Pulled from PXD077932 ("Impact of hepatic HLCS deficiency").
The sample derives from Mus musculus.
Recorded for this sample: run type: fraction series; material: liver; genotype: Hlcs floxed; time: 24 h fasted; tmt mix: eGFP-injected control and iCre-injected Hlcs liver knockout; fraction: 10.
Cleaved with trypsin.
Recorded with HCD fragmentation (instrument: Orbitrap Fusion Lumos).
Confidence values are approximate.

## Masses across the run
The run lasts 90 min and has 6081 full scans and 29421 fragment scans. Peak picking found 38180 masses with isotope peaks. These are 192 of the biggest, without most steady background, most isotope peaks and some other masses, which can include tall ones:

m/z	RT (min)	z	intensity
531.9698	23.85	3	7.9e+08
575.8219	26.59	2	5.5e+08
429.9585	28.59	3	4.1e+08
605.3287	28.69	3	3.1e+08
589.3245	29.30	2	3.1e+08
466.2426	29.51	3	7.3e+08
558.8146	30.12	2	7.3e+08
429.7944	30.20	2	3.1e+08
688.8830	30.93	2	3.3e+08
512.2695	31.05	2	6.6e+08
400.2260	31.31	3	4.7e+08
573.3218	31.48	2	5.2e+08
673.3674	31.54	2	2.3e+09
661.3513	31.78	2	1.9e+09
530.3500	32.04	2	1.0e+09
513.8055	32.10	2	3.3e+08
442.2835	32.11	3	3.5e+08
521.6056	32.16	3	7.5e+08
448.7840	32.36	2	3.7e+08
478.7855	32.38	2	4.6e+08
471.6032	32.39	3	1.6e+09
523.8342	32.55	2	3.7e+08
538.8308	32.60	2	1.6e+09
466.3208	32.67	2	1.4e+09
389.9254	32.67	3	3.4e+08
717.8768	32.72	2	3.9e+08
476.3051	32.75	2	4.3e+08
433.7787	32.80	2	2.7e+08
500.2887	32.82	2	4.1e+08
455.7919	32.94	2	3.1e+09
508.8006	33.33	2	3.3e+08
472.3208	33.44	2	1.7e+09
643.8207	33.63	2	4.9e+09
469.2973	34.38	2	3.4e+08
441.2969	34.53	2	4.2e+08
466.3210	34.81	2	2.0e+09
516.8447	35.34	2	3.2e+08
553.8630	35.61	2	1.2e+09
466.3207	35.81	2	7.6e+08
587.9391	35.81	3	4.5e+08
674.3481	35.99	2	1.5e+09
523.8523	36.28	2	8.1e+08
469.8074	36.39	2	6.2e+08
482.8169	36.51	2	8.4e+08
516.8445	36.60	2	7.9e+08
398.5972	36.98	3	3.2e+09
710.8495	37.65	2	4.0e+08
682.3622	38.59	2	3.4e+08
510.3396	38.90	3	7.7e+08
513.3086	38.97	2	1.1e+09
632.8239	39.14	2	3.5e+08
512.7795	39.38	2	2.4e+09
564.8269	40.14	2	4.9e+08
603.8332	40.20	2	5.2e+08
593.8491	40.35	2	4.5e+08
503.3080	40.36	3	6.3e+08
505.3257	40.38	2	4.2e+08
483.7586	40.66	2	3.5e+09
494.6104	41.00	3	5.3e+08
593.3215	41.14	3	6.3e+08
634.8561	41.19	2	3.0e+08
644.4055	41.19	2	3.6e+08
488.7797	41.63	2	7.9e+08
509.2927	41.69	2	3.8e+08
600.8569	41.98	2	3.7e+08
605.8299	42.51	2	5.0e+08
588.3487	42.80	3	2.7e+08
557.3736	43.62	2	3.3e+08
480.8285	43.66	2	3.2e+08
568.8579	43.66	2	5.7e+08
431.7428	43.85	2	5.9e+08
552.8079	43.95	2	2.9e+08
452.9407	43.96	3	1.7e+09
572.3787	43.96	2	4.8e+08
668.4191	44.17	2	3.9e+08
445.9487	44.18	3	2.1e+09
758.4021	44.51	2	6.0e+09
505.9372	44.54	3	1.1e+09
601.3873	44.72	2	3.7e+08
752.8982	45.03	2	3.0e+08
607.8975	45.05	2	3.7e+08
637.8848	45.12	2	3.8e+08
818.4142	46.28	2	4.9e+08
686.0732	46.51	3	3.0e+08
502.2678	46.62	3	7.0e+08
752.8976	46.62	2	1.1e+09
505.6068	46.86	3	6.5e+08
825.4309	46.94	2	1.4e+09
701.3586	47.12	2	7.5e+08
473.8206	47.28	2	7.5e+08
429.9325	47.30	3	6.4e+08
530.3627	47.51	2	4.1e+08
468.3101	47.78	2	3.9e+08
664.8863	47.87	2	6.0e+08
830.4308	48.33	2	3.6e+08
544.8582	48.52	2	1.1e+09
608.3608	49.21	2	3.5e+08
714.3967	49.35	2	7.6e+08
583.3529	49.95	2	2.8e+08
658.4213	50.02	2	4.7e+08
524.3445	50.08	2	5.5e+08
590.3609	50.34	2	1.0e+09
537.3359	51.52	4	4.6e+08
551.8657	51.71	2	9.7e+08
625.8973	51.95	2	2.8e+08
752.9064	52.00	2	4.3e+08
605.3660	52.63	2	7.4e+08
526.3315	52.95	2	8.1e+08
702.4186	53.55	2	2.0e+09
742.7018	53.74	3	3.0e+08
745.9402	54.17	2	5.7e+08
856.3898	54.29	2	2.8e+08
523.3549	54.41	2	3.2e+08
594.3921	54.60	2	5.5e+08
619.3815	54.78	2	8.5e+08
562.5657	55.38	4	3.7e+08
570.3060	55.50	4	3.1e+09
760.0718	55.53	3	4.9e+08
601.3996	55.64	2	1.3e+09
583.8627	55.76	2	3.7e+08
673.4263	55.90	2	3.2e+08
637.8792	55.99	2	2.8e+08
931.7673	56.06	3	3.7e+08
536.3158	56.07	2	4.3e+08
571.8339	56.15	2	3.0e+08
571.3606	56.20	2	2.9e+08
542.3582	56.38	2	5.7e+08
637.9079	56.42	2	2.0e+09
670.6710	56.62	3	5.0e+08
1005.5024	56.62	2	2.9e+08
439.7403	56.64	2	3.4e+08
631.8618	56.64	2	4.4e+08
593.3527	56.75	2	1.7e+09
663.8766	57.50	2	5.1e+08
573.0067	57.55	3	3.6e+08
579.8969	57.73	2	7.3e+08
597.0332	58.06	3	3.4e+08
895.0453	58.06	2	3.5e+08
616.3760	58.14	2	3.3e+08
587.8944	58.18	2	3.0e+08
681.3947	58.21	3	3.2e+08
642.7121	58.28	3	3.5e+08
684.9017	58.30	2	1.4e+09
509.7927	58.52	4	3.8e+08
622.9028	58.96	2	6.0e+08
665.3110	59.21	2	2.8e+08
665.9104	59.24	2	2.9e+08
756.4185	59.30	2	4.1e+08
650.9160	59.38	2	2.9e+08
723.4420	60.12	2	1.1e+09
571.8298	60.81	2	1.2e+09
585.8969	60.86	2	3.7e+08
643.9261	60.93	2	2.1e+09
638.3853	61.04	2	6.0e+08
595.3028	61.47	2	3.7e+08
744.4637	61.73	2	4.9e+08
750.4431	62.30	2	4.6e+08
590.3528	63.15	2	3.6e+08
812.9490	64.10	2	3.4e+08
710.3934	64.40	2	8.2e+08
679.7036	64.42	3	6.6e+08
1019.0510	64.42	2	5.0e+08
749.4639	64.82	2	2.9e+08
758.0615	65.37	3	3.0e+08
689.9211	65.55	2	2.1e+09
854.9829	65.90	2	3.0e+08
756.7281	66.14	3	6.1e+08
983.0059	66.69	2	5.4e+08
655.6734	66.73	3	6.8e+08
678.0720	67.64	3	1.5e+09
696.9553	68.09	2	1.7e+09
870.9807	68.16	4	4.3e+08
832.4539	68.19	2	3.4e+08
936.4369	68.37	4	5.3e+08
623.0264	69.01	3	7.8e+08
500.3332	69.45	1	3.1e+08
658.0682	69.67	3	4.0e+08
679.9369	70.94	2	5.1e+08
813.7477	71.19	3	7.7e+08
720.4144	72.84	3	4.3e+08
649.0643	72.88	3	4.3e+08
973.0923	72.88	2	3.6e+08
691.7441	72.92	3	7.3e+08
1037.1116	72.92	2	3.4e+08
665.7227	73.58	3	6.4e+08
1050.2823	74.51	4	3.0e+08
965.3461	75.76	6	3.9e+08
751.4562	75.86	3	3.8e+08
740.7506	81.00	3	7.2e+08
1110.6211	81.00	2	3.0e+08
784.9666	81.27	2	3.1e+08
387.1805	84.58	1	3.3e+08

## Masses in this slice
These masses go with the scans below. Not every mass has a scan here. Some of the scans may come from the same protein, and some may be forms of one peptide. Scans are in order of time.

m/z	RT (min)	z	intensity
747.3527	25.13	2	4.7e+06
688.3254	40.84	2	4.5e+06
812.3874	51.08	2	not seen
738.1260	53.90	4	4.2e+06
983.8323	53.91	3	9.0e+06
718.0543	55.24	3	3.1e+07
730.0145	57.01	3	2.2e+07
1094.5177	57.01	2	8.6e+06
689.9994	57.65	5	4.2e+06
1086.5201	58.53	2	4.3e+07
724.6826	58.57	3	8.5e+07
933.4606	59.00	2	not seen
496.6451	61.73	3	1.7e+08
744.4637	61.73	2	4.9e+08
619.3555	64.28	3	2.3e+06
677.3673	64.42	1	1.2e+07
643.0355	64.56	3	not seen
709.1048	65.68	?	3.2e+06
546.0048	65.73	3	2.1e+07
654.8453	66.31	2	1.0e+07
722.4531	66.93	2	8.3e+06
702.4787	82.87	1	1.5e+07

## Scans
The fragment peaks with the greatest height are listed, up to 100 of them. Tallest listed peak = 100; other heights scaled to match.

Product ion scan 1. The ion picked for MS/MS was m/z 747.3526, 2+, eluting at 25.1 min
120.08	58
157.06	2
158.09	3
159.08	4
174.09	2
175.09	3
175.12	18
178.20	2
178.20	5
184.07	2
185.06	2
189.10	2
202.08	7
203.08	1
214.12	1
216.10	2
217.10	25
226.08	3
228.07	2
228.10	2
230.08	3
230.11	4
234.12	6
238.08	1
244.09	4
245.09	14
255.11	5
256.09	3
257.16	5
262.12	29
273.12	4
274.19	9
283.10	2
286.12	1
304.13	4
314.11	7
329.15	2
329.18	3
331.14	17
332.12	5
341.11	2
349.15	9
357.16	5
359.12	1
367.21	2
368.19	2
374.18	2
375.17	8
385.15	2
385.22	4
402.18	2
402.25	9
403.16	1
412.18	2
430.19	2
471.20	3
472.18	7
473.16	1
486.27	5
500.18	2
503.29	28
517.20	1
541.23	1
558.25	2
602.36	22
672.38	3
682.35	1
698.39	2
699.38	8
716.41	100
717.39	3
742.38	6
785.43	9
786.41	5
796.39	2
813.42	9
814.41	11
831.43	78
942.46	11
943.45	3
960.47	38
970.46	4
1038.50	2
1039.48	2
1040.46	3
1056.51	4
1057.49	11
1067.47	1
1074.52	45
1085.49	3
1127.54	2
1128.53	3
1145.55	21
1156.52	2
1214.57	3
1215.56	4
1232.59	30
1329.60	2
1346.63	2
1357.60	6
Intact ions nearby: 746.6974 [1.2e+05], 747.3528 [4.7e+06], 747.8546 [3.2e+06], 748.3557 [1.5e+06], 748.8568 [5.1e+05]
Assigned peaks: no assignments
Proposed sequence: unassigned

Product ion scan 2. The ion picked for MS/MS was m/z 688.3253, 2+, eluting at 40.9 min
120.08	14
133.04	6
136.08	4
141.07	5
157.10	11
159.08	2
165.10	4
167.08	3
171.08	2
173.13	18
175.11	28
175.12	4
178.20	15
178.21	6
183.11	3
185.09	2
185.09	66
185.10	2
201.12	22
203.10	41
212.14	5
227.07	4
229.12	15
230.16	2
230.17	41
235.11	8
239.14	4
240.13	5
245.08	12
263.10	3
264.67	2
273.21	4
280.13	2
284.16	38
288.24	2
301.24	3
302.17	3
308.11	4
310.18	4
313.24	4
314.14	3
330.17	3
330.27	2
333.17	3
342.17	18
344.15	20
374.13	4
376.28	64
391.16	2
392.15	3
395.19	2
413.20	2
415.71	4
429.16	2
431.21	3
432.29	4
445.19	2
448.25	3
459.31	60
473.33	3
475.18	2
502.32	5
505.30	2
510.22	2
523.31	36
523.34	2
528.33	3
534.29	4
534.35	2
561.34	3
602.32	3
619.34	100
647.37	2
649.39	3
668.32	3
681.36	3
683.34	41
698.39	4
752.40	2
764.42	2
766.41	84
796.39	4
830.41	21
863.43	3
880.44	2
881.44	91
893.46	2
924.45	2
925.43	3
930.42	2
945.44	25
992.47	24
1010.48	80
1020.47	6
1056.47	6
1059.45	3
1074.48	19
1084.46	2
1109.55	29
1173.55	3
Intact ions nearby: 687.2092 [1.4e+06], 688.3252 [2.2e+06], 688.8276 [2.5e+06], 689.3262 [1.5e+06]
Assigned peaks: 120.08 [immonium F]; 133.04 [immonium C(cam)]; 175.11 [a2]; 185.09 [b2-H2O]; 203.10 [b2]; 230.17 [tag ion]; 284.16 [b3-H2O]; 302.17 [b3]; 330.17 [internal TVE]; 344.15 [internal VED]; 374.13 [internal EDF-H2O]; 376.28 [y1]; 392.15 [internal EDF]; 413.20 [b4-H2O]; 415.71 [y4^2]; 431.21 [b4]; 445.19 [internal TVED]; 459.31 [y2-CH4SO]; 505.30 [y2-H2O]; 523.31 [y2]; 619.34 [y3-CH4SO]; 683.34 [y3]; 766.41 [y4-CH4SO]; 830.41 [y4]; 881.44 [y5-CH4SO]; 945.44 [y5]; 1010.48 [y6-CH4SO]; 1056.47 [y6-H2O]; 1074.48 [y6]; 1109.55 [y7-CH4SO]; 1173.55 [y7]
Proposed sequence: TTVEDFC[+57.0215]M[+15.9949]K[+229.1629] [0.99]
Source protein: Developmentally-regulated GTP-binding protein 1 (Drg1, P32233)

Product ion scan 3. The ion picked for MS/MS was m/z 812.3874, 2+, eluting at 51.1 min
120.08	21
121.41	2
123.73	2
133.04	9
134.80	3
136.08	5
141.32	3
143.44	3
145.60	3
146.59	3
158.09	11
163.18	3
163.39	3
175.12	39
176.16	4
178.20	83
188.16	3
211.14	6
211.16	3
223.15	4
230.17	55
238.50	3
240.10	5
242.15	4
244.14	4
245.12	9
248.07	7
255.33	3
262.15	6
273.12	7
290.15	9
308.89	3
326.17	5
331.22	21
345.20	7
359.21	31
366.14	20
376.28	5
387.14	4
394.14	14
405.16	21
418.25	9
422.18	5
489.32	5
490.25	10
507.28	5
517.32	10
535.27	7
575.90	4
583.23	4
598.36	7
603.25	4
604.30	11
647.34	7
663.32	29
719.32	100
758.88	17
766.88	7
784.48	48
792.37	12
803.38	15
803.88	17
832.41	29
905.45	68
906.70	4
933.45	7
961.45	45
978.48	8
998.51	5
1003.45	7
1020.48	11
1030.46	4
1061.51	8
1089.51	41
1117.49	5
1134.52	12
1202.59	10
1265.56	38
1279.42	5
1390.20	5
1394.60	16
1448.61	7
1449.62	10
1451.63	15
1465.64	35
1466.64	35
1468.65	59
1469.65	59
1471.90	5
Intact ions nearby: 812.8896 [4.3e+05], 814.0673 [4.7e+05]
Assigned peaks: 133.04 [immonium C(cam)]; 158.09 [y1-NH3]; 175.12 [y1]; 230.17 [tag ion]; 242.15 [internal QI]; 244.14 [y2-H2O]; 245.12 [y2-NH3]; 248.07 [internal C[+57.0215]S]; 262.15 [y2]; 331.22 [a1]; 359.21 [b1]; 405.16 [y3-NH3]; 422.18 [y3]; 490.25 [b2]; 535.27 [y4]; 604.30 [b3]; 663.32 [y5]; 719.32 [b4]; 792.37 [y6]; 803.38 [prec-H2O^2]; 803.88 [prec-NH3^2]; 832.41 [b5]; 905.45 [y7]; 933.45 [a6]; 961.45 [b6]; 1003.45 [y8-NH3]; 1020.48 [y8]; 1061.51 [a7]; 1089.51 [b7]; 1117.49 [y9-NH3]; 1134.52 [y9]; 1202.59 [b8]; 1265.56 [y10]
Proposed sequence: [+229.1629]-EMNDIEQIC[+57.0215]SR [0.99]
Source protein: Xaa-Pro aminopeptidase 3 (Xpnpep3, B7ZMP1)

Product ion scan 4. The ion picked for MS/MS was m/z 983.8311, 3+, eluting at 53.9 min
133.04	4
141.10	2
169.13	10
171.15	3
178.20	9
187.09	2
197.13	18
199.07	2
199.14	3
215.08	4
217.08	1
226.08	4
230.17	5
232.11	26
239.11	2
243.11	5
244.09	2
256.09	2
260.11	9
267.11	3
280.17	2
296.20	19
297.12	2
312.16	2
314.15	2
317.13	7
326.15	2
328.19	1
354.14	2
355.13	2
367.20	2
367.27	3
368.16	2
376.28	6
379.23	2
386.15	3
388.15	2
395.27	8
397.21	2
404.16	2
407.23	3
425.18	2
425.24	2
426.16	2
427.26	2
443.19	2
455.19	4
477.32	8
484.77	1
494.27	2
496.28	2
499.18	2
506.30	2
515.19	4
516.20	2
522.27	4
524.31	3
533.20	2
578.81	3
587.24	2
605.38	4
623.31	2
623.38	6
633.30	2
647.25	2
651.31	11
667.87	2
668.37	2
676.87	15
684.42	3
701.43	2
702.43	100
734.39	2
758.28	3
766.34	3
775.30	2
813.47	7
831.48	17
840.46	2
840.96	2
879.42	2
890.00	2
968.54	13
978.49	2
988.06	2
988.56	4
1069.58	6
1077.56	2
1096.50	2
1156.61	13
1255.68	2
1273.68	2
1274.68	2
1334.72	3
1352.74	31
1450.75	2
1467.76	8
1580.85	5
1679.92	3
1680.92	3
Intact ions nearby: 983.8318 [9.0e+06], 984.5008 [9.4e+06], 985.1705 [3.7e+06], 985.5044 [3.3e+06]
Assigned peaks: 133.04 [a1]; 169.13 [internal PV-CO]; 171.15 [internal VV-CO]; 197.13 [internal PV]; 199.07 [internal SE-H2O]; 199.14 [internal VV]; 217.08 [internal SE]; 226.08 [internal EN-H2O]; 230.17 [tag ion]; 232.11 [a2]; 239.11 [internal TH]; 243.11 [internal NQ]; 244.09 [internal EN]; 260.11 [b2]; 267.11 [internal HE]; 296.20 [internal PVV]; 312.16 [internal DPV]; 314.15 [internal NQA]; 317.13 [b3]; 326.15 [internal STH]; 328.19 [internal VLD]; 368.16 [internal THE]; 376.28 [y1]; 386.15 [b4-H2O]; 388.15 [internal GSEN]; 395.27 [internal PVVV]; 397.21 [internal AEPV]; 404.16 [b4]; 425.24 [internal EPVV]; 427.26 [internal VVLD]; 443.19 [internal ENQA]; 455.19 [internal STHE]; 477.32 [y2]; 484.77 [y6^2]; 515.19 [b5-H2O]; 522.27 [internal PVSTH]; 533.20 [b5]; 578.81 [y8^2]; 605.38 [y3]; 623.38 [internal PVVVLD]; 647.25 [b6]; 651.31 [internal PVSTHE]; 667.87 [y10-H2O^2]; 668.37 [y10-H2O^2 M+1]; 676.87 [y10^2]; 684.42 [y4-H2O]; 702.43 [y4]; 734.39 [y11^2]; 758.28 [b7-NH3]; 775.30 [b7]; 813.47 [y5-H2O]; 831.48 [y5]; 840.46 [y13^2]; 840.96 [y13^2 M+1]; 890.00 [y14^2]; 968.54 [y6]; 988.06 [y16^2]; 988.56 [y16^2 M+1]; 1069.58 [y7]; 1156.61 [y8]; 1255.68 [y9]; 1273.68 [y21^2]; 1334.72 [y10-H2O]; 1352.74 [y10]; 1450.75 [y11-NH3]; 1467.76 [y11]; 1580.85 [y12]; 1679.92 [y13]; 1680.92 [y13 M+1]
Proposed sequence: C[+57.0215]VGSENQAEPVVVLDPVSTHEPQTK[+229.1629] [0.99]
Source protein: Shootin-1 (Shtn1, Q8K2Q9)

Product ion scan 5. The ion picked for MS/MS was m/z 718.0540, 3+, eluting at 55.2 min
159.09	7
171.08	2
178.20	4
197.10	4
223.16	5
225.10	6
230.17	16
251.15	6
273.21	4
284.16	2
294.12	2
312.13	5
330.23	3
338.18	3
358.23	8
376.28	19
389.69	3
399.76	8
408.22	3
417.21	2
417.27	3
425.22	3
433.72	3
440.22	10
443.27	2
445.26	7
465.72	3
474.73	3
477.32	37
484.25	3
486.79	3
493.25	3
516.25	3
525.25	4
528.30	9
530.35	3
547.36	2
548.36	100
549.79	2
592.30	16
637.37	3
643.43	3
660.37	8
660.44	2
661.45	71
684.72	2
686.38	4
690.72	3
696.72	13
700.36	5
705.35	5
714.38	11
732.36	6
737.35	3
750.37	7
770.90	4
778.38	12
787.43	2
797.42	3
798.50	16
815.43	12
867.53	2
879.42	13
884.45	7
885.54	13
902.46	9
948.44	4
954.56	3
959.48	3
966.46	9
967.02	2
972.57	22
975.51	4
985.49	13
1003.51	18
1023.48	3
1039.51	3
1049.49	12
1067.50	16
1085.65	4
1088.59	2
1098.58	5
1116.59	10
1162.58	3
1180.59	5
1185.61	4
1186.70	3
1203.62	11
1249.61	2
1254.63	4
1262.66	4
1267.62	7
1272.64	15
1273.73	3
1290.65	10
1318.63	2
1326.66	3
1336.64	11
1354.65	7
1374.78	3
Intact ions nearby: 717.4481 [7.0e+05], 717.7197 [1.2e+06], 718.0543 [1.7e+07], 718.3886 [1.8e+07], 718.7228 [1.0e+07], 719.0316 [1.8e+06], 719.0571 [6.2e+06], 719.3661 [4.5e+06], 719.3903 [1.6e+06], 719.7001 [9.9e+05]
Assigned peaks: 159.09 [immonium W]; 197.10 [internal SH-CO]; 223.16 [internal HL-CO]; 225.10 [internal SH]; 230.17 [tag ion]; 251.15 [internal HL]; 294.12 [internal SSH-H2O]; 312.13 [internal SSH]; 330.23 [a1]; 338.18 [internal SHL]; 358.23 [b1]; 376.28 [y1]; 399.76 [y5^2]; 417.27 [a2]; 425.22 [internal ISSH]; 443.27 [y6^2]; 445.26 [b2]; 477.32 [y2]; 486.79 [y7^2]; 528.30 [b3-CH4SO]; 530.35 [y3-H2O]; 548.36 [y3]; 592.30 [b3]; 637.37 [y10^2]; 643.43 [y4-H2O]; 661.45 [y4]; 696.72 [prec-CH4SO^3]; 714.38 [b4-CH4SO]; 737.35 [b11-H2O^2]; 778.38 [b4]; 798.50 [y5]; 815.43 [b5-CH4SO]; 867.53 [y6-H2O]; 879.42 [b5]; 885.54 [y6]; 902.46 [b6-CH4SO]; 948.44 [b6-H2O]; 954.56 [y7-H2O]; 966.46 [b6]; 972.57 [y7]; 1003.51 [b7-CH4SO]; 1039.51 [a7]; 1049.49 [b7-H2O]; 1067.50 [b7]; 1085.65 [y8]; 1116.59 [b8-CH4SO]; 1162.58 [b8-H2O]; 1180.59 [b8]; 1186.70 [y9]; 1203.62 [b9-CH4SO]; 1249.61 [b9-H2O]; 1267.62 [b9]; 1273.73 [y10]; 1290.65 [b10-CH4SO]; 1326.66 [a10]; 1336.64 [b10-H2O]; 1354.65 [b10]; 1374.78 [y11]
Proposed sequence: [+229.1629]-QSM[+15.9949]WTSTISSHLATK[+229.1629] [0.99]
Source protein: Dihydropteridine reductase (Qdpr, Q8BVI4)

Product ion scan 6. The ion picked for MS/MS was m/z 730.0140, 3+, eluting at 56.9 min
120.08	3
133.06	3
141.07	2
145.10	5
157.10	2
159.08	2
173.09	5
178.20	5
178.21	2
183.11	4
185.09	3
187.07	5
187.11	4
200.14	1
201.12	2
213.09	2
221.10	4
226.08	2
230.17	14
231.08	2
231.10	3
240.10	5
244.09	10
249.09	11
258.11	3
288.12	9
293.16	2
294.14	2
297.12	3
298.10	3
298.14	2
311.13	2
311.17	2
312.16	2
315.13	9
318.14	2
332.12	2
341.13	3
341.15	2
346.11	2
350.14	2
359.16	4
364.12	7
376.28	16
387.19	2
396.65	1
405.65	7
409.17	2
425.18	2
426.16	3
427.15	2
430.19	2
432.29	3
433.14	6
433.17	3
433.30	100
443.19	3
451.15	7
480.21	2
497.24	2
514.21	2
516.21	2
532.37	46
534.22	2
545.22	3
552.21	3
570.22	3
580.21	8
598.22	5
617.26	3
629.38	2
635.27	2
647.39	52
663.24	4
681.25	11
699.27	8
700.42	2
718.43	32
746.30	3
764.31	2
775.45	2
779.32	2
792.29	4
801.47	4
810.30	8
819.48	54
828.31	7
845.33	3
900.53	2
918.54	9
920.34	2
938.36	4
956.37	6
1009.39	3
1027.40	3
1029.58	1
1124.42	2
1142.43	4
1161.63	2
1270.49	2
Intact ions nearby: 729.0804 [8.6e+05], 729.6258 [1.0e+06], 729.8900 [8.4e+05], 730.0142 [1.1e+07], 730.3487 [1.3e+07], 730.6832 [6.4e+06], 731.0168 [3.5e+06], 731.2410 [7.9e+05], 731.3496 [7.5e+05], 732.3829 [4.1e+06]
Assigned peaks: 120.08 [immonium F]; 145.10 [internal TA-CO]; 157.10 [internal VG]; 159.08 [internal AD-CO]; 173.09 [internal TA]; 183.11 [internal VT-H2O]; 185.09 [b2-CH4SO]; 187.07 [internal AD]; 201.12 [internal VT]; 213.09 [internal TE-H2O]; 221.10 [a2]; 230.17 [tag ion]; 231.08 [b2-H2O]; 231.10 [internal TE]; 240.10 [internal EQ-H2O]; 244.09 [internal DQ]; 249.09 [b2]; 258.11 [internal EQ]; 288.12 [internal TAD]; 315.13 [internal QAD]; 332.12 [internal DSF-H2O]; 341.15 [internal TEQ-H2O]; 346.11 [b3-H2O]; 350.14 [internal DSF]; 359.16 [internal TEQ]; 364.12 [b3]; 376.28 [y1]; 387.19 [internal VTAD]; 430.19 [internal TEQA]; 433.14 [b4-H2O]; 433.30 [y2]; 443.19 [internal QADQ]; 451.15 [b4]; 532.37 [y3]; 534.22 [b5-CH4SO]; 570.22 [a5]; 580.21 [b5-H2O]; 598.22 [b5]; 629.38 [y4-H2O]; 635.27 [b6-CH4SO]; 647.39 [y4]; 681.25 [b6-H2O]; 699.27 [b6]; 700.42 [y5-H2O]; 718.43 [y5]; 764.31 [b7-CH4SO]; 801.47 [y6-H2O]; 810.30 [b7-H2O]; 819.48 [y6]; 828.31 [b7]; 900.53 [y7-H2O]; 918.54 [y7]; 938.36 [b8-H2O]; 956.37 [b8]; 1009.39 [b9-H2O]; 1027.40 [b9]; 1029.58 [y8-NH3]; 1124.42 [b10-H2O]; 1142.43 [b10]; 1161.63 [y9]; 1270.49 [b11]
Proposed sequence: M[+15.9949]TDSFTEQADQVTADVGK[+229.1629] [0.99]
Source protein: Dihydropteridine reductase (Qdpr, Q8BVI4)

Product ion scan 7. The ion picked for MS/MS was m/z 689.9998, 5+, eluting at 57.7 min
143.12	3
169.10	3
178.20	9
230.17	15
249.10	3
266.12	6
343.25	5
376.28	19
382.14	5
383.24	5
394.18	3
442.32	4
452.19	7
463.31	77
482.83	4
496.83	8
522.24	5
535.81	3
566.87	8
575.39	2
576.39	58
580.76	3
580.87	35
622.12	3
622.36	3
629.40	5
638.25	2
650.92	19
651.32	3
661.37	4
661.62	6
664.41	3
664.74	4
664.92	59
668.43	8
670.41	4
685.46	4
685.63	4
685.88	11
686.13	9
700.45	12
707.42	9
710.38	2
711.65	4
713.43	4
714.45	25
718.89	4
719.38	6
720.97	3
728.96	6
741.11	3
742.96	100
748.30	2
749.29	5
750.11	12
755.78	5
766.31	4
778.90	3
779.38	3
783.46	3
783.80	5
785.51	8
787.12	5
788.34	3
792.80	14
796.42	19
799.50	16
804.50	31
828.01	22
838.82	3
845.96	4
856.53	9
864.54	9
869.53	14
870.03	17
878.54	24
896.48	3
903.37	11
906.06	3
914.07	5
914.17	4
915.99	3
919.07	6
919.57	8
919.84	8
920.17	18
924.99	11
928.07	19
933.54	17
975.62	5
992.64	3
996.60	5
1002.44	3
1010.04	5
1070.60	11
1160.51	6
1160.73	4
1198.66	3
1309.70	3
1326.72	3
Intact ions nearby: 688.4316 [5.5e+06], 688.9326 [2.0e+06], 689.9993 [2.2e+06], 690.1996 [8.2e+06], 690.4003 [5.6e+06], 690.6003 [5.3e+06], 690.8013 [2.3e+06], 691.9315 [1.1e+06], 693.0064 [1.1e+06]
Assigned peaks: 169.10 [internal PA]; 230.17 [tag ion]; 266.12 [internal HQ]; 343.25 [b1]; 376.28 [y1]; 382.14 [internal HED]; 383.24 [b5-NH3^2]; 394.18 [internal HQQ]; 442.32 [b2]; 463.31 [y2]; 496.83 [b7^2]; 522.24 [internal HQQQ]; 535.81 [y7^2]; 576.39 [y3]; 580.87 [b9^2]; 629.40 [b10^2]; 664.74 [b18^3]; 664.92 [b11^2]; 668.43 [b4-NH3]; 685.46 [b4]; 707.42 [b19^3]; 714.45 [b12^2]; 718.89 [y10-H2O^2]; 719.38 [y10-NH3^2]; 742.96 [b13^2]; 750.11 [b20^3]; 792.80 [b21^3]; 796.42 [y11^2]; 799.50 [b14^2]; 804.50 [y5]; 828.01 [b15^2]; 845.96 [y12^2]; 869.53 [b16-H2O^2]; 870.03 [b16-H2O^2 M+1]; 878.54 [b16^2]; 896.48 [y13^2]; 915.99 [y14-H2O^2]; 919.07 [b17-H2O^2]; 919.57 [b17-H2O^2 M+1]; 919.84 [b24^3]; 920.17 [b24^3 M+1]; 924.99 [y14^2]; 928.07 [b17^2]; 933.54 [y6]; 975.62 [b7-NH3]; 992.64 [b7]; 996.60 [b18^2]; 1010.04 [y16^2]; 1070.60 [y7]; 1160.73 [b9]; 1198.66 [y8]; 1309.70 [y9-NH3]; 1326.72 [y9]
Proposed sequence: [+229.1629]-LVSRPPLPAPAVGIGTVHQQQHEDILSK[+229.1629] [0.99]
Source protein: 2-oxoadipate dehydrogenase complex component E1 (Dhtkd1, A2ATU0)

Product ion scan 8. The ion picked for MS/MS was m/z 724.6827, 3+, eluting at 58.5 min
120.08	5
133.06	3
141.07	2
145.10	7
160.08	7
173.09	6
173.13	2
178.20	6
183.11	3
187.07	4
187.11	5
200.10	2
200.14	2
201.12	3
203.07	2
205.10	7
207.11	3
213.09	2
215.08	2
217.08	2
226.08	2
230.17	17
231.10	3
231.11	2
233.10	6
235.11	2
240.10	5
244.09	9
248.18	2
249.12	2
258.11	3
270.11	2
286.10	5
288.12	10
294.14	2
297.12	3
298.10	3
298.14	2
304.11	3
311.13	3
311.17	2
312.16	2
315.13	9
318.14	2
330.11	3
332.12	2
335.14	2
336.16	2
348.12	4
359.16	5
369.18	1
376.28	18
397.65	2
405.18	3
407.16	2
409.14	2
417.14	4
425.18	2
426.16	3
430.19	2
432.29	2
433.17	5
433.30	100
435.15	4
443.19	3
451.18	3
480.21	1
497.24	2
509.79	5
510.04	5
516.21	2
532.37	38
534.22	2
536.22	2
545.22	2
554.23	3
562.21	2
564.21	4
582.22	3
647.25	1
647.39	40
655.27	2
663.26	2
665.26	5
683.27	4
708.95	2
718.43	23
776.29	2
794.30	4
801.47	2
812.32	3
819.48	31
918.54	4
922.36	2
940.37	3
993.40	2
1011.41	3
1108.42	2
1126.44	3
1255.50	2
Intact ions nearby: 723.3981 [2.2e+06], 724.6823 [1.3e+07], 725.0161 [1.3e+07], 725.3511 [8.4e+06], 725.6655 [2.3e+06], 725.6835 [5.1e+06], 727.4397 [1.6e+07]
Compared with scan 6, this peptide measures about 15.99 Da lighter. Shared peaks include scan 6's y1, y2, y3, y4, y5, y6 and y7. Shifted by that mass: that scan's b2 to 233.10, b3 to 348.12, b4 to 435.15, b5 to 582.22, b6 to 683.27.
Assigned peaks: 120.08 [immonium F]; 145.10 [internal TA-CO]; 173.09 [internal TA]; 173.13 [internal VT-CO]; 183.11 [internal VT-H2O]; 187.07 [internal AD]; 200.10 [internal QA]; 201.12 [internal VT]; 203.07 [internal DS]; 205.10 [a2]; 207.11 [internal SF-CO]; 213.09 [internal TE-H2O]; 215.08 [b2-H2O]; 217.08 [internal TD]; 230.17 [tag ion]; 231.10 [internal TE]; 231.11 [internal FT-H2O]; 233.10 [b2]; 235.11 [internal SF]; 240.10 [internal EQ-H2O]; 244.09 [internal DQ]; 249.12 [internal FT]; 258.11 [internal EQ]; 270.11 [internal TAD-H2O]; 286.10 [internal TDS-H2O]; 288.12 [internal TAD]; 304.11 [internal TDS]; 315.13 [internal QAD]; 318.14 [internal SFT-H2O]; 330.11 [b3-H2O]; 336.16 [internal SFT]; 348.12 [b3]; 359.16 [internal TEQ]; 376.28 [y1]; 407.16 [a4]; 417.14 [b4-H2O]; 430.19 [internal TEQA]; 433.30 [y2]; 435.15 [b4]; 443.19 [internal QADQ]; 451.18 [internal TDSF]; 532.37 [y3]; 554.23 [a5]; 564.21 [b5-H2O]; 582.22 [b5]; 647.39 [y4]; 655.27 [a6]; 665.26 [b6-H2O]; 683.27 [b6]; 718.43 [y5]; 794.30 [b7-H2O]; 801.47 [y6-H2O]; 812.32 [b7]; 819.48 [y6]; 918.54 [y7]; 922.36 [b8-H2O]; 940.37 [b8]; 993.40 [b9-H2O]; 1011.41 [b9]; 1108.42 [b10-H2O]; 1126.44 [b10]
Proposed sequence: MTDSFTEQADQVTADVGK[+229.1629] [0.99]
Source protein: Dihydropteridine reductase (Qdpr, Q8BVI4)

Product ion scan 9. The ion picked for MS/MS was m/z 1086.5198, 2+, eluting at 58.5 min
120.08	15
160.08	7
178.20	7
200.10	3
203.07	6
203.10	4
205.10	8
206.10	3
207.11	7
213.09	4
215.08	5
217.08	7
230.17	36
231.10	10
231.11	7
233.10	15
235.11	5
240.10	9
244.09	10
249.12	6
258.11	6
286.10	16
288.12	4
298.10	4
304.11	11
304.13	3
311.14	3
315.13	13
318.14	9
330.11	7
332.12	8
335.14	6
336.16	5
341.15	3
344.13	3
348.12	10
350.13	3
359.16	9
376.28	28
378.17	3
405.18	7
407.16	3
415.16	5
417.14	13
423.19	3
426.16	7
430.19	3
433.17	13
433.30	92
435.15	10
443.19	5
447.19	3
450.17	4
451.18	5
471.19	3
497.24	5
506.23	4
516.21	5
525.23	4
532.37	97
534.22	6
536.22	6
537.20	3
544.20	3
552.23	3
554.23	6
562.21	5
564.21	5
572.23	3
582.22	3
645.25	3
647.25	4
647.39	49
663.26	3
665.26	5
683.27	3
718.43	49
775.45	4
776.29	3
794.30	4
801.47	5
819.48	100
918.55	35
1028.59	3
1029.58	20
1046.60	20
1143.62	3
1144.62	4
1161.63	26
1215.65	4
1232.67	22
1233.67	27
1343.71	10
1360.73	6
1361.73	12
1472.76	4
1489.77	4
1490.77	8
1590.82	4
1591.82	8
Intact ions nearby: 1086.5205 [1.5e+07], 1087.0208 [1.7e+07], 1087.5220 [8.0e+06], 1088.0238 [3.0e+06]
Same neutral mass as scan 8, at another charge and at about the same time. Shared peaks include scan 8's b6, y1, y2, y3, y4, y5, y6 and y7.
Assigned peaks: 120.08 [immonium F]; 200.10 [internal QA]; 203.07 [internal DS]; 203.10 [internal TE-CO]; 205.10 [a2]; 207.11 [internal SF-CO]; 213.09 [internal TE-H2O]; 215.08 [b2-H2O]; 217.08 [internal TD]; 230.17 [tag ion]; 231.10 [internal TE]; 231.11 [internal FT-H2O]; 233.10 [b2]; 235.11 [internal SF]; 240.10 [internal EQ-H2O]; 244.09 [internal DQ]; 249.12 [internal FT]; 258.11 [internal EQ]; 286.10 [internal TDS-H2O]; 288.12 [internal TAD]; 304.11 [internal TDS]; 315.13 [internal QAD]; 318.14 [internal SFT-H2O]; 330.11 [b3-H2O]; 332.12 [internal DSF-H2O]; 336.16 [internal SFT]; 341.15 [internal TEQ-H2O]; 348.12 [b3]; 350.13 [internal DSF]; 359.16 [internal TEQ]; 376.28 [y1]; 378.17 [internal FTE]; 407.16 [a4]; 417.14 [b4-H2O]; 430.19 [internal TEQA]; 433.30 [y2]; 435.15 [b4]; 443.19 [internal QADQ]; 451.18 [internal TDSF]; 506.23 [internal FTEQ]; 532.37 [y3]; 554.23 [a5]; 564.21 [b5-H2O]; 582.22 [b5]; 647.39 [y4]; 665.26 [b6-H2O]; 683.27 [b6]; 718.43 [y5]; 794.30 [b7-H2O]; 801.47 [y6-H2O]; 819.48 [y6]; 918.55 [y7]; 1028.59 [y8-H2O]; 1029.58 [y8-NH3]; 1046.60 [y8]; 1143.62 [y9-H2O]; 1144.62 [y9-H2O M+1]; 1161.63 [y9]; 1232.67 [y10]; 1233.67 [y10 M+1]; 1343.71 [y11-NH3]; 1360.73 [y11]; 1489.77 [y12]; 1590.82 [y13]
Proposed sequence: MTDSFTEQADQVTADVGK[+229.1629] [0.99]
Source protein: Dihydropteridine reductase (Qdpr, Q8BVI4)

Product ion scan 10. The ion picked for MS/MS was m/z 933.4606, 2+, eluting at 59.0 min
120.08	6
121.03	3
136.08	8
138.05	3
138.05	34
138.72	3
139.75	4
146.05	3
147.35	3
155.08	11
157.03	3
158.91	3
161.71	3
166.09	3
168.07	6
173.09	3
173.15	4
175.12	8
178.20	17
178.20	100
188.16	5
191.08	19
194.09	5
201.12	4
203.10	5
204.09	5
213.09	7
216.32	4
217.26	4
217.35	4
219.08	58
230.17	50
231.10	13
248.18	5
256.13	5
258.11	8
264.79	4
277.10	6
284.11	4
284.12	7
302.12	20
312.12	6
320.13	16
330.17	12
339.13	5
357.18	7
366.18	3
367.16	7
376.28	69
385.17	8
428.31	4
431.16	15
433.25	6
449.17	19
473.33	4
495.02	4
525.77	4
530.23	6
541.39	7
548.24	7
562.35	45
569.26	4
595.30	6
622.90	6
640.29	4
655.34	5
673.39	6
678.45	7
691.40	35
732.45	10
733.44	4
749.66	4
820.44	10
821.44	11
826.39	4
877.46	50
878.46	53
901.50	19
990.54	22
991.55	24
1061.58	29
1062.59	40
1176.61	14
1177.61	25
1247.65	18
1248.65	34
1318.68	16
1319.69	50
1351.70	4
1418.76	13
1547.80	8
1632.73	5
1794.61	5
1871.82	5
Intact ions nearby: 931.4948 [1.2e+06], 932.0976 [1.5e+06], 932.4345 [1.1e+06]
Assigned peaks: 155.08 [b2-CH4SO]; 191.08 [a2]; 219.08 [b2]; 230.17 [tag ion]; 256.13 [b3-CH4SO]; 258.11 [internal AAD]; 302.12 [b3-H2O]; 320.13 [b3]; 330.17 [internal TEV]; 357.18 [internal VAAD]; 376.28 [y1]; 385.17 [b4-CH4SO]; 431.16 [b4-H2O]; 449.17 [b4]; 530.23 [b5-H2O]; 548.24 [b5]; 562.35 [y2]; 673.39 [y3-H2O]; 691.40 [y3]; 820.44 [y4]; 877.46 [y5]; 878.46 [y5 M+1]; 990.54 [y6]; 991.55 [y6 M+1]; 1061.58 [y7]; 1176.61 [y8]; 1247.65 [y9]; 1318.68 [y10]
Proposed sequence: M[+15.9949]ATEVAADALGEEWK[+229.1629] [0.99]
Source protein: Small ribosomal subunit protein eS6 (Rps6, P62754)

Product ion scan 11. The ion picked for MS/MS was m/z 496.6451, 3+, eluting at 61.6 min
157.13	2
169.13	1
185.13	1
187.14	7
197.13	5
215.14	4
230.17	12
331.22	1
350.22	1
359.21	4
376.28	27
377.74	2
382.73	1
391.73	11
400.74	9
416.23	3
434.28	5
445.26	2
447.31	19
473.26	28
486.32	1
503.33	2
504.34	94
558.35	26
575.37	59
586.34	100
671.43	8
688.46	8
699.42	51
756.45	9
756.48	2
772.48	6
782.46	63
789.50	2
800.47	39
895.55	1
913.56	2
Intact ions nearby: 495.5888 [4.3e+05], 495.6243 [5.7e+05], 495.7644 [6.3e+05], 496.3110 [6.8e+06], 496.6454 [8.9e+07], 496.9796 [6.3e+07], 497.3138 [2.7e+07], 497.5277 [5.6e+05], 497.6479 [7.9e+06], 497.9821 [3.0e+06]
Assigned peaks: 157.13 [internal LA-CO]; 185.13 [internal LA]; 187.14 [internal LT-CO]; 197.13 [internal LT-H2O]; 215.14 [internal LT]; 230.17 [tag ion]; 331.22 [a1]; 359.21 [b1]; 376.28 [y1]; 416.23 [b2]; 445.26 [a3]; 447.31 [y2]; 473.26 [b3]; 486.32 [y3-H2O]; 504.34 [y3]; 558.35 [y4-NH3]; 575.37 [y4]; 586.34 [b4]; 671.43 [y5-NH3]; 688.46 [y5]; 699.42 [b5]; 772.48 [y6-NH3]; 782.46 [b6-H2O]; 789.50 [y6]; 800.47 [b6]; 895.55 [b7-H2O]; 913.56 [b7]
Proposed sequence: [+229.1629]-EGGLLTLAGAK[+229.1629] [0.99]
Source protein: Dihydropteridine reductase (Qdpr, Q8BVI4)

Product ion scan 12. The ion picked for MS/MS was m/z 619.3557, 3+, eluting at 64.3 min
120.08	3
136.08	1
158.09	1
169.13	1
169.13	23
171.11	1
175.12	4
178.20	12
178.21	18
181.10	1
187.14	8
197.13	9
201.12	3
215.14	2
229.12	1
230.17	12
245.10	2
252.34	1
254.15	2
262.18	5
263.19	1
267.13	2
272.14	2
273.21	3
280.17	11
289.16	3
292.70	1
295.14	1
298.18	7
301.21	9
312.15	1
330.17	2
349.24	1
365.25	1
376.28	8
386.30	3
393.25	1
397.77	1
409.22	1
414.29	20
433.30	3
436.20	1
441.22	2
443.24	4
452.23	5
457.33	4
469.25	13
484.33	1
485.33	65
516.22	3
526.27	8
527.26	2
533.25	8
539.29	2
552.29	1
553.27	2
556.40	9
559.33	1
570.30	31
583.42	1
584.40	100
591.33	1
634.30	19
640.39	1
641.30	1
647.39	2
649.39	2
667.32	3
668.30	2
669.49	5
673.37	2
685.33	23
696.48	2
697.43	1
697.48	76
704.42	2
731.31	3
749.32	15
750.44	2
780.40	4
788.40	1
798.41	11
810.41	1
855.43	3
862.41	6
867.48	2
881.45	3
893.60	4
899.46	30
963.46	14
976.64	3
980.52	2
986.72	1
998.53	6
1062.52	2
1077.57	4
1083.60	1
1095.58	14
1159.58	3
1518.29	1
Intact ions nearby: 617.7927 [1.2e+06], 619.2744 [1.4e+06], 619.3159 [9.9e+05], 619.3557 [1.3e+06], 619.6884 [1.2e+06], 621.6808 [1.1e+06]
Assigned peaks: 158.09 [y1-NH3]; 169.13 [internal PV-CO]; 171.11 [internal AV]; 175.12 [y1]; 187.14 [internal TL-CO]; 197.13 [internal PV]; 201.12 [internal VT]; 215.14 [internal TL]; 229.12 [internal LD]; 230.17 [tag ion]; 245.10 [internal PM[+15.9949]]; 267.13 [y4^2]; 272.14 [y2-NH3]; 273.21 [a1]; 280.17 [internal PVT-H2O]; 289.16 [y2]; 298.18 [internal PVT]; 301.21 [b1]; 312.15 [internal TLD-H2O]; 330.17 [internal TLD]; 386.30 [a2]; 414.29 [b2]; 436.20 [y3]; 457.33 [a3]; 469.25 [y4-CH4SO]; 485.33 [b3]; 516.22 [y4-NH3]; 533.25 [y4]; 556.40 [a4]; 570.30 [y5-CH4SO]; 584.40 [b4]; 634.30 [y5]; 669.49 [a5]; 685.33 [y6-CH4SO]; 697.48 [b5]; 731.31 [y6-H2O]; 749.32 [y6]; 798.41 [y7-CH4SO]; 862.41 [y7]; 893.60 [b7]; 899.46 [y8-CH4SO]; 963.46 [y8]; 976.64 [b8-H2O]; 998.53 [y9-CH4SO]; 1062.52 [y9]; 1095.58 [y10-CH4SO]; 1159.58 [y10]
Proposed sequence: [+229.1629]-AIAVLPVTLDTPM[+15.9949]NR [0.99]
Source protein: Dihydropteridine reductase (Qdpr, Q8BVI4)

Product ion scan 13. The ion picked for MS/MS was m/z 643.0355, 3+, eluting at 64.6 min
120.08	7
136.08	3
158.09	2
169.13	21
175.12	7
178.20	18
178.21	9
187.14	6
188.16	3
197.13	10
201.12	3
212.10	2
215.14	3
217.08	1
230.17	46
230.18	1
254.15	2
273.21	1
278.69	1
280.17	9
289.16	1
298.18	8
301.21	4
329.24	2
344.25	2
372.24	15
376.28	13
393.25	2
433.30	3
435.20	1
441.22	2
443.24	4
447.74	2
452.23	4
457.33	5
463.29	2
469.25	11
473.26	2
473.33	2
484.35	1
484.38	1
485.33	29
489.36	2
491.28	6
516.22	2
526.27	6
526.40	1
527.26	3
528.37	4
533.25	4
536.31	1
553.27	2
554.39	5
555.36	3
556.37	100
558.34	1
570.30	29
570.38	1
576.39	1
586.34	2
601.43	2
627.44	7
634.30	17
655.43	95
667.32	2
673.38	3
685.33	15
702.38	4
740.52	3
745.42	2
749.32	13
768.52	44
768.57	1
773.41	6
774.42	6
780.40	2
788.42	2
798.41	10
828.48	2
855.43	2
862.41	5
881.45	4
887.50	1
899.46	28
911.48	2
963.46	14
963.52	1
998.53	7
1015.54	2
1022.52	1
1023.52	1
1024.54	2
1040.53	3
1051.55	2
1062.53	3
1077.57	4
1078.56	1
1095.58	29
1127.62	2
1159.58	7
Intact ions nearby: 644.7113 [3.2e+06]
Relative to scan 12, the neutral mass is about 71.04 Da heavier. Recurring here: scan 12's y2, y4, y5, y6, y7, y8, y9 and y10. Shifted by that mass: that scan's b2 to 485.33 (b3 here), b3 to 556.37 (b4 here), b4 to 655.43 (b5 here), b5 to 768.52 (b6 here).
Assigned peaks: 158.09 [y1-NH3]; 169.13 [internal PV-CO]; 175.12 [y1]; 187.14 [internal TL-CO]; 197.13 [internal PV]; 201.12 [internal VT]; 215.14 [internal TL]; 217.08 [internal DT]; 230.17 [tag ion]; 273.21 [a1]; 280.17 [internal PVT-H2O]; 289.16 [y2]; 298.18 [internal PVT]; 301.21 [b1]; 344.25 [a2]; 372.24 [b2]; 457.33 [a3]; 469.25 [y4-CH4SO]; 485.33 [b3]; 516.22 [y4-NH3]; 528.37 [a4]; 533.25 [y4]; 556.37 [b4]; 570.30 [y5-CH4SO]; 627.44 [a5]; 634.30 [y5]; 655.43 [b5]; 685.33 [y6-CH4SO]; 740.52 [a6]; 749.32 [y6]; 768.52 [b6]; 798.41 [y7-CH4SO]; 862.41 [y7]; 899.46 [y8-CH4SO]; 963.46 [y8]; 998.53 [y9-CH4SO]; 1062.53 [y9]; 1095.58 [y10-CH4SO]; 1159.58 [y10]
Proposed sequence: [+229.1629]-AAIAVLPVTLDTPM[+15.9949]NR [0.98]
Source protein: Dihydropteridine reductase (Qdpr, Q8BVI4)

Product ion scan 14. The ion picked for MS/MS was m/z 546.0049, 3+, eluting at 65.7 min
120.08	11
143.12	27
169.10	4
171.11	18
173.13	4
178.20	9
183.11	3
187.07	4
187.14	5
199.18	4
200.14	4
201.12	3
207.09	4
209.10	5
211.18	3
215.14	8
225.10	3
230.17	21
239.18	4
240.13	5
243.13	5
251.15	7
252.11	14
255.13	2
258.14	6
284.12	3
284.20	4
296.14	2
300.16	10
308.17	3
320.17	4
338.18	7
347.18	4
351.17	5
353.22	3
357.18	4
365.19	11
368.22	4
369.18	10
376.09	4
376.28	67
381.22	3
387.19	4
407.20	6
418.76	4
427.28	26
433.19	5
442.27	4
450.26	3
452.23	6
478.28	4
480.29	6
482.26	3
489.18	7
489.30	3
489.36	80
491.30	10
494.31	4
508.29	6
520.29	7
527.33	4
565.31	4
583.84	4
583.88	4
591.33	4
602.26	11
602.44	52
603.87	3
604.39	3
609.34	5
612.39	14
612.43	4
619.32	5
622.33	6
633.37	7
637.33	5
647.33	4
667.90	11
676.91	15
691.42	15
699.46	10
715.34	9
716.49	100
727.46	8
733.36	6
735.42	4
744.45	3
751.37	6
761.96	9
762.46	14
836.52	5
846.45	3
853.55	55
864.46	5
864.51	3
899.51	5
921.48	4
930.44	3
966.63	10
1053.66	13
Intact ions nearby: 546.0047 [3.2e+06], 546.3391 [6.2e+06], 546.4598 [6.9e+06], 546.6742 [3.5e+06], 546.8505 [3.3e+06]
Assigned peaks: 143.12 [a2]; 171.11 [b2]; 173.13 [internal LS-CO]; 183.11 [internal LS-H2O]; 187.07 [internal EG]; 201.12 [internal LS]; 215.14 [internal IE-CO]; 230.17 [tag ion]; 240.13 [internal GLS-H2O]; 243.13 [internal IE]; 251.15 [internal LH]; 252.11 [internal HN]; 258.14 [internal GLS]; 284.20 [b3]; 300.16 [internal GIE]; 320.17 [internal SLH-H2O]; 338.18 [internal SLH]; 357.18 [internal GIEG]; 365.19 [internal LHN]; 376.28 [y1]; 387.19 [internal EGLS]; 418.76 [y5-NH3^2]; 427.28 [y5^2]; 452.23 [internal SLHN]; 478.28 [internal LHNI]; 489.30 [y11^3]; 489.36 [y2]; 527.33 [y7^2]; 583.88 [y8^2]; 602.44 [y3]; 603.87 [y9-NH3^2]; 612.39 [y9^2]; 667.90 [y10-H2O^2]; 676.91 [y10^2]; 699.46 [y4-NH3]; 716.49 [y4]; 761.96 [y12^2]; 762.46 [y12^2 M+1]; 836.52 [y5-NH3]; 853.55 [y5]; 966.63 [y6]; 1053.66 [y7]
Proposed sequence: LGIEGLSLHNILK[+229.1629] [0.99]
Source protein: UDP-glucose:glycoprotein glucosyltransferase 1 (Uggt1, Q6P5E4)

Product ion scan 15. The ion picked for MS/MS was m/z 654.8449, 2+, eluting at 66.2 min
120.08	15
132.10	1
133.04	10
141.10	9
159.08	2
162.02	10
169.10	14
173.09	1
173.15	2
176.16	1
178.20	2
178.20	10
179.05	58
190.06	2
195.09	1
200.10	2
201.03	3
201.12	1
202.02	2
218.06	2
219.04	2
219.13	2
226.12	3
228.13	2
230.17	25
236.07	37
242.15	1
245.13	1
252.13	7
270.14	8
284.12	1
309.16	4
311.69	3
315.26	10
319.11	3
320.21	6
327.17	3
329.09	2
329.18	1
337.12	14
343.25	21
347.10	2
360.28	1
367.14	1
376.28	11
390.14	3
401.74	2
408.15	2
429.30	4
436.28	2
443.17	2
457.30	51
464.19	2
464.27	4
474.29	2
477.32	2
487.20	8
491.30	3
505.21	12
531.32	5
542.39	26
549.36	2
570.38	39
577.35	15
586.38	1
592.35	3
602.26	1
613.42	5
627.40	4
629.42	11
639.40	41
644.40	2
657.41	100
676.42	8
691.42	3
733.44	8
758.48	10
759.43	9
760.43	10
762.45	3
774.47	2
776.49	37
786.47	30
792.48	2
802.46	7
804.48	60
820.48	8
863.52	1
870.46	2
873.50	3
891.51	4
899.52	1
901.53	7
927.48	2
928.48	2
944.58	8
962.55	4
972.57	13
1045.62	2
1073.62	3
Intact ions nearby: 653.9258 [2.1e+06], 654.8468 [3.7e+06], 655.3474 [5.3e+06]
Assigned peaks: 120.08 [immonium F]; 133.04 [immonium C(cam)]; 141.10 [internal PA-CO]; 159.08 [internal TG]; 169.10 [internal PA]; 173.09 [internal AT]; 179.05 [y1]; 201.12 [internal IS]; 218.06 [y2-H2O]; 228.13 [internal NI]; 230.17 [tag ion]; 236.07 [y2]; 245.13 [internal FP]; 252.13 [internal PAT-H2O]; 270.14 [internal PAT]; 315.26 [a1]; 319.11 [y3-H2O]; 327.17 [internal PATG]; 337.12 [y3]; 343.25 [b1]; 390.14 [y4-H2O]; 408.15 [y4]; 429.30 [a2]; 457.30 [b2]; 487.20 [y5-H2O]; 505.21 [y5]; 542.39 [a3]; 570.38 [b3]; 629.42 [a4]; 639.40 [b4-H2O]; 657.41 [b4]; 776.49 [a5]; 786.47 [b5-H2O]; 804.48 [b5]; 901.53 [b6]; 944.58 [a7]; 972.57 [b7]; 1045.62 [a8]; 1073.62 [b8]
Proposed sequence: [+229.1629]-LNISFPATGC[+57.0215] [0.99]
Source protein: Small ribosomal subunit protein eS6 (Rps6, P62754)

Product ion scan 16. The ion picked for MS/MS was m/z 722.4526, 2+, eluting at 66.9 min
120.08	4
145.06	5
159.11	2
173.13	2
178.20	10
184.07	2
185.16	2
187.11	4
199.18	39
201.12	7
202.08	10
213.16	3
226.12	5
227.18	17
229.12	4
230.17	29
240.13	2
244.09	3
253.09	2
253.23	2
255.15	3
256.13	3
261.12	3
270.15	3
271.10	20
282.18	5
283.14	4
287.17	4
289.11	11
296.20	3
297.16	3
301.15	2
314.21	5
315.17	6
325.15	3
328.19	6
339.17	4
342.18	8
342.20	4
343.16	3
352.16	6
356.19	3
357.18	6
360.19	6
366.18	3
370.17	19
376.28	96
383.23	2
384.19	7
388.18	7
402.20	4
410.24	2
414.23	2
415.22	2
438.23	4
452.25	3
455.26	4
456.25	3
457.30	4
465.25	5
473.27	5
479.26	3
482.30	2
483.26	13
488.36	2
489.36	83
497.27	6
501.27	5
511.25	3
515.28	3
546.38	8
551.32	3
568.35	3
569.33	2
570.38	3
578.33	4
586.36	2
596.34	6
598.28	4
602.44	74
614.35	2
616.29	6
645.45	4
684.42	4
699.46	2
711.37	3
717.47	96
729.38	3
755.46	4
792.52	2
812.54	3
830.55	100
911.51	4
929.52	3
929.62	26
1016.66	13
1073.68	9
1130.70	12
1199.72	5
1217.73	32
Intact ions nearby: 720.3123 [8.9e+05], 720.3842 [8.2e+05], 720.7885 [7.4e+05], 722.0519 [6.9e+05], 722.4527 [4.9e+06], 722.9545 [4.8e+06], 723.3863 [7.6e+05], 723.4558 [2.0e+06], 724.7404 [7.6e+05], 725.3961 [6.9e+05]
Assigned peaks: 145.06 [internal SG]; 159.11 [internal SV-CO]; 173.13 [internal LS-CO]; 184.07 [internal SGG-H2O]; 185.16 [internal VL-CO]; 187.11 [internal SV]; 199.18 [a2]; 201.12 [internal LS]; 202.08 [internal SGG]; 213.16 [internal VL]; 227.18 [b2]; 229.12 [internal LD]; 230.17 [tag ion]; 289.11 [internal SGGS]; 296.20 [b3-H2O]; 301.15 [internal GGSV]; 314.21 [b3]; 315.17 [internal LSGG]; 328.19 [internal VLD]; 342.20 [internal LDI]; 376.28 [y1]; 410.24 [b5-H2O]; 415.22 [internal SVLD]; 489.36 [y2]; 497.27 [b6-H2O]; 515.28 [b6]; 586.36 [a7]; 596.34 [b7-H2O]; 602.44 [y3]; 614.35 [b7]; 699.46 [y4-H2O]; 717.47 [y4]; 812.54 [y5-H2O]; 830.55 [y5]; 929.62 [y6]; 1016.66 [y7]; 1073.68 [y8]; 1130.70 [y9]; 1199.72 [y10-H2O]; 1217.73 [y10]
Proposed sequence: LLSGGSVLDIIK[+229.1629] [0.99]
Source protein: Serine/threonine-protein kinase OSR1 (Oxsr1, Q6P9R2)

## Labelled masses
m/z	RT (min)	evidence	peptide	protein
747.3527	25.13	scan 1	unknown	-
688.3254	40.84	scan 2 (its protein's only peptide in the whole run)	TTVEDFC[+57.0215]M[+15.9949]K[+229.1629]	Drg1 (rests on one peptide)
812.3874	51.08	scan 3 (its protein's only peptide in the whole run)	[+229.1629]-EMNDIEQIC[+57.0215]SR	Xpnpep3 (rests on one peptide)
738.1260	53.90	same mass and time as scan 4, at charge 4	C[+57.0215]VGSENQAEPVVVLDPVSTHEPQTK[+229.1629]	Shtn1
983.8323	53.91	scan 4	C[+57.0215]VGSENQAEPVVVLDPVSTHEPQTK[+229.1629]	Shtn1
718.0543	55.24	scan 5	[+229.1629]-QSM[+15.9949]WTSTISSHLATK[+229.1629]	Qdpr
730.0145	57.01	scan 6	M[+15.9949]TDSFTEQADQVTADVGK[+229.1629]	Qdpr
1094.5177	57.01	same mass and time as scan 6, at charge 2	M[+15.9949]TDSFTEQADQVTADVGK[+229.1629]	Qdpr
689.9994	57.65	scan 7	[+229.1629]-LVSRPPLPAPAVGIGTVHQQQHEDILSK[+229.1629]	Dhtkd1
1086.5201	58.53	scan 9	MTDSFTEQADQVTADVGK[+229.1629]	Qdpr
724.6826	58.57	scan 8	MTDSFTEQADQVTADVGK[+229.1629]	Qdpr
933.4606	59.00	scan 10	M[+15.9949]ATEVAADALGEEWK[+229.1629]	Rps6
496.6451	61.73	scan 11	[+229.1629]-EGGLLTLAGAK[+229.1629]	Qdpr
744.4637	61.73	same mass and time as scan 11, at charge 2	[+229.1629]-EGGLLTLAGAK[+229.1629]	Qdpr
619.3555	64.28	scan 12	[+229.1629]-AIAVLPVTLDTPM[+15.9949]NR	Qdpr
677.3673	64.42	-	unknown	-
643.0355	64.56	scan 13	[+229.1629]-AAIAVLPVTLDTPM[+15.9949]NR	Qdpr
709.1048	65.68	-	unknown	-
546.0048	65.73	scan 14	LGIEGLSLHNILK[+229.1629]	Uggt1
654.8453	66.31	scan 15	[+229.1629]-LNISFPATGC[+57.0215]	Rps6
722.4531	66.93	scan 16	LLSGGSVLDIIK[+229.1629]	Oxsr1
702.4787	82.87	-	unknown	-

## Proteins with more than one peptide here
- Scans 5, 6, 8, 9, 11, 12 and 13: 5 peptides of Dihydropteridine reductase (Qdpr, Q8BVI4). These scans cover residues 53-70, 107-121, 125-135 and 173-188 of its 241 residues.
- Scans 10 and 15: 2 peptides of Small ribosomal subunit protein eS6 (Rps6, P62754). These scans cover residues 3-12 and 32-46 of its 249 residues.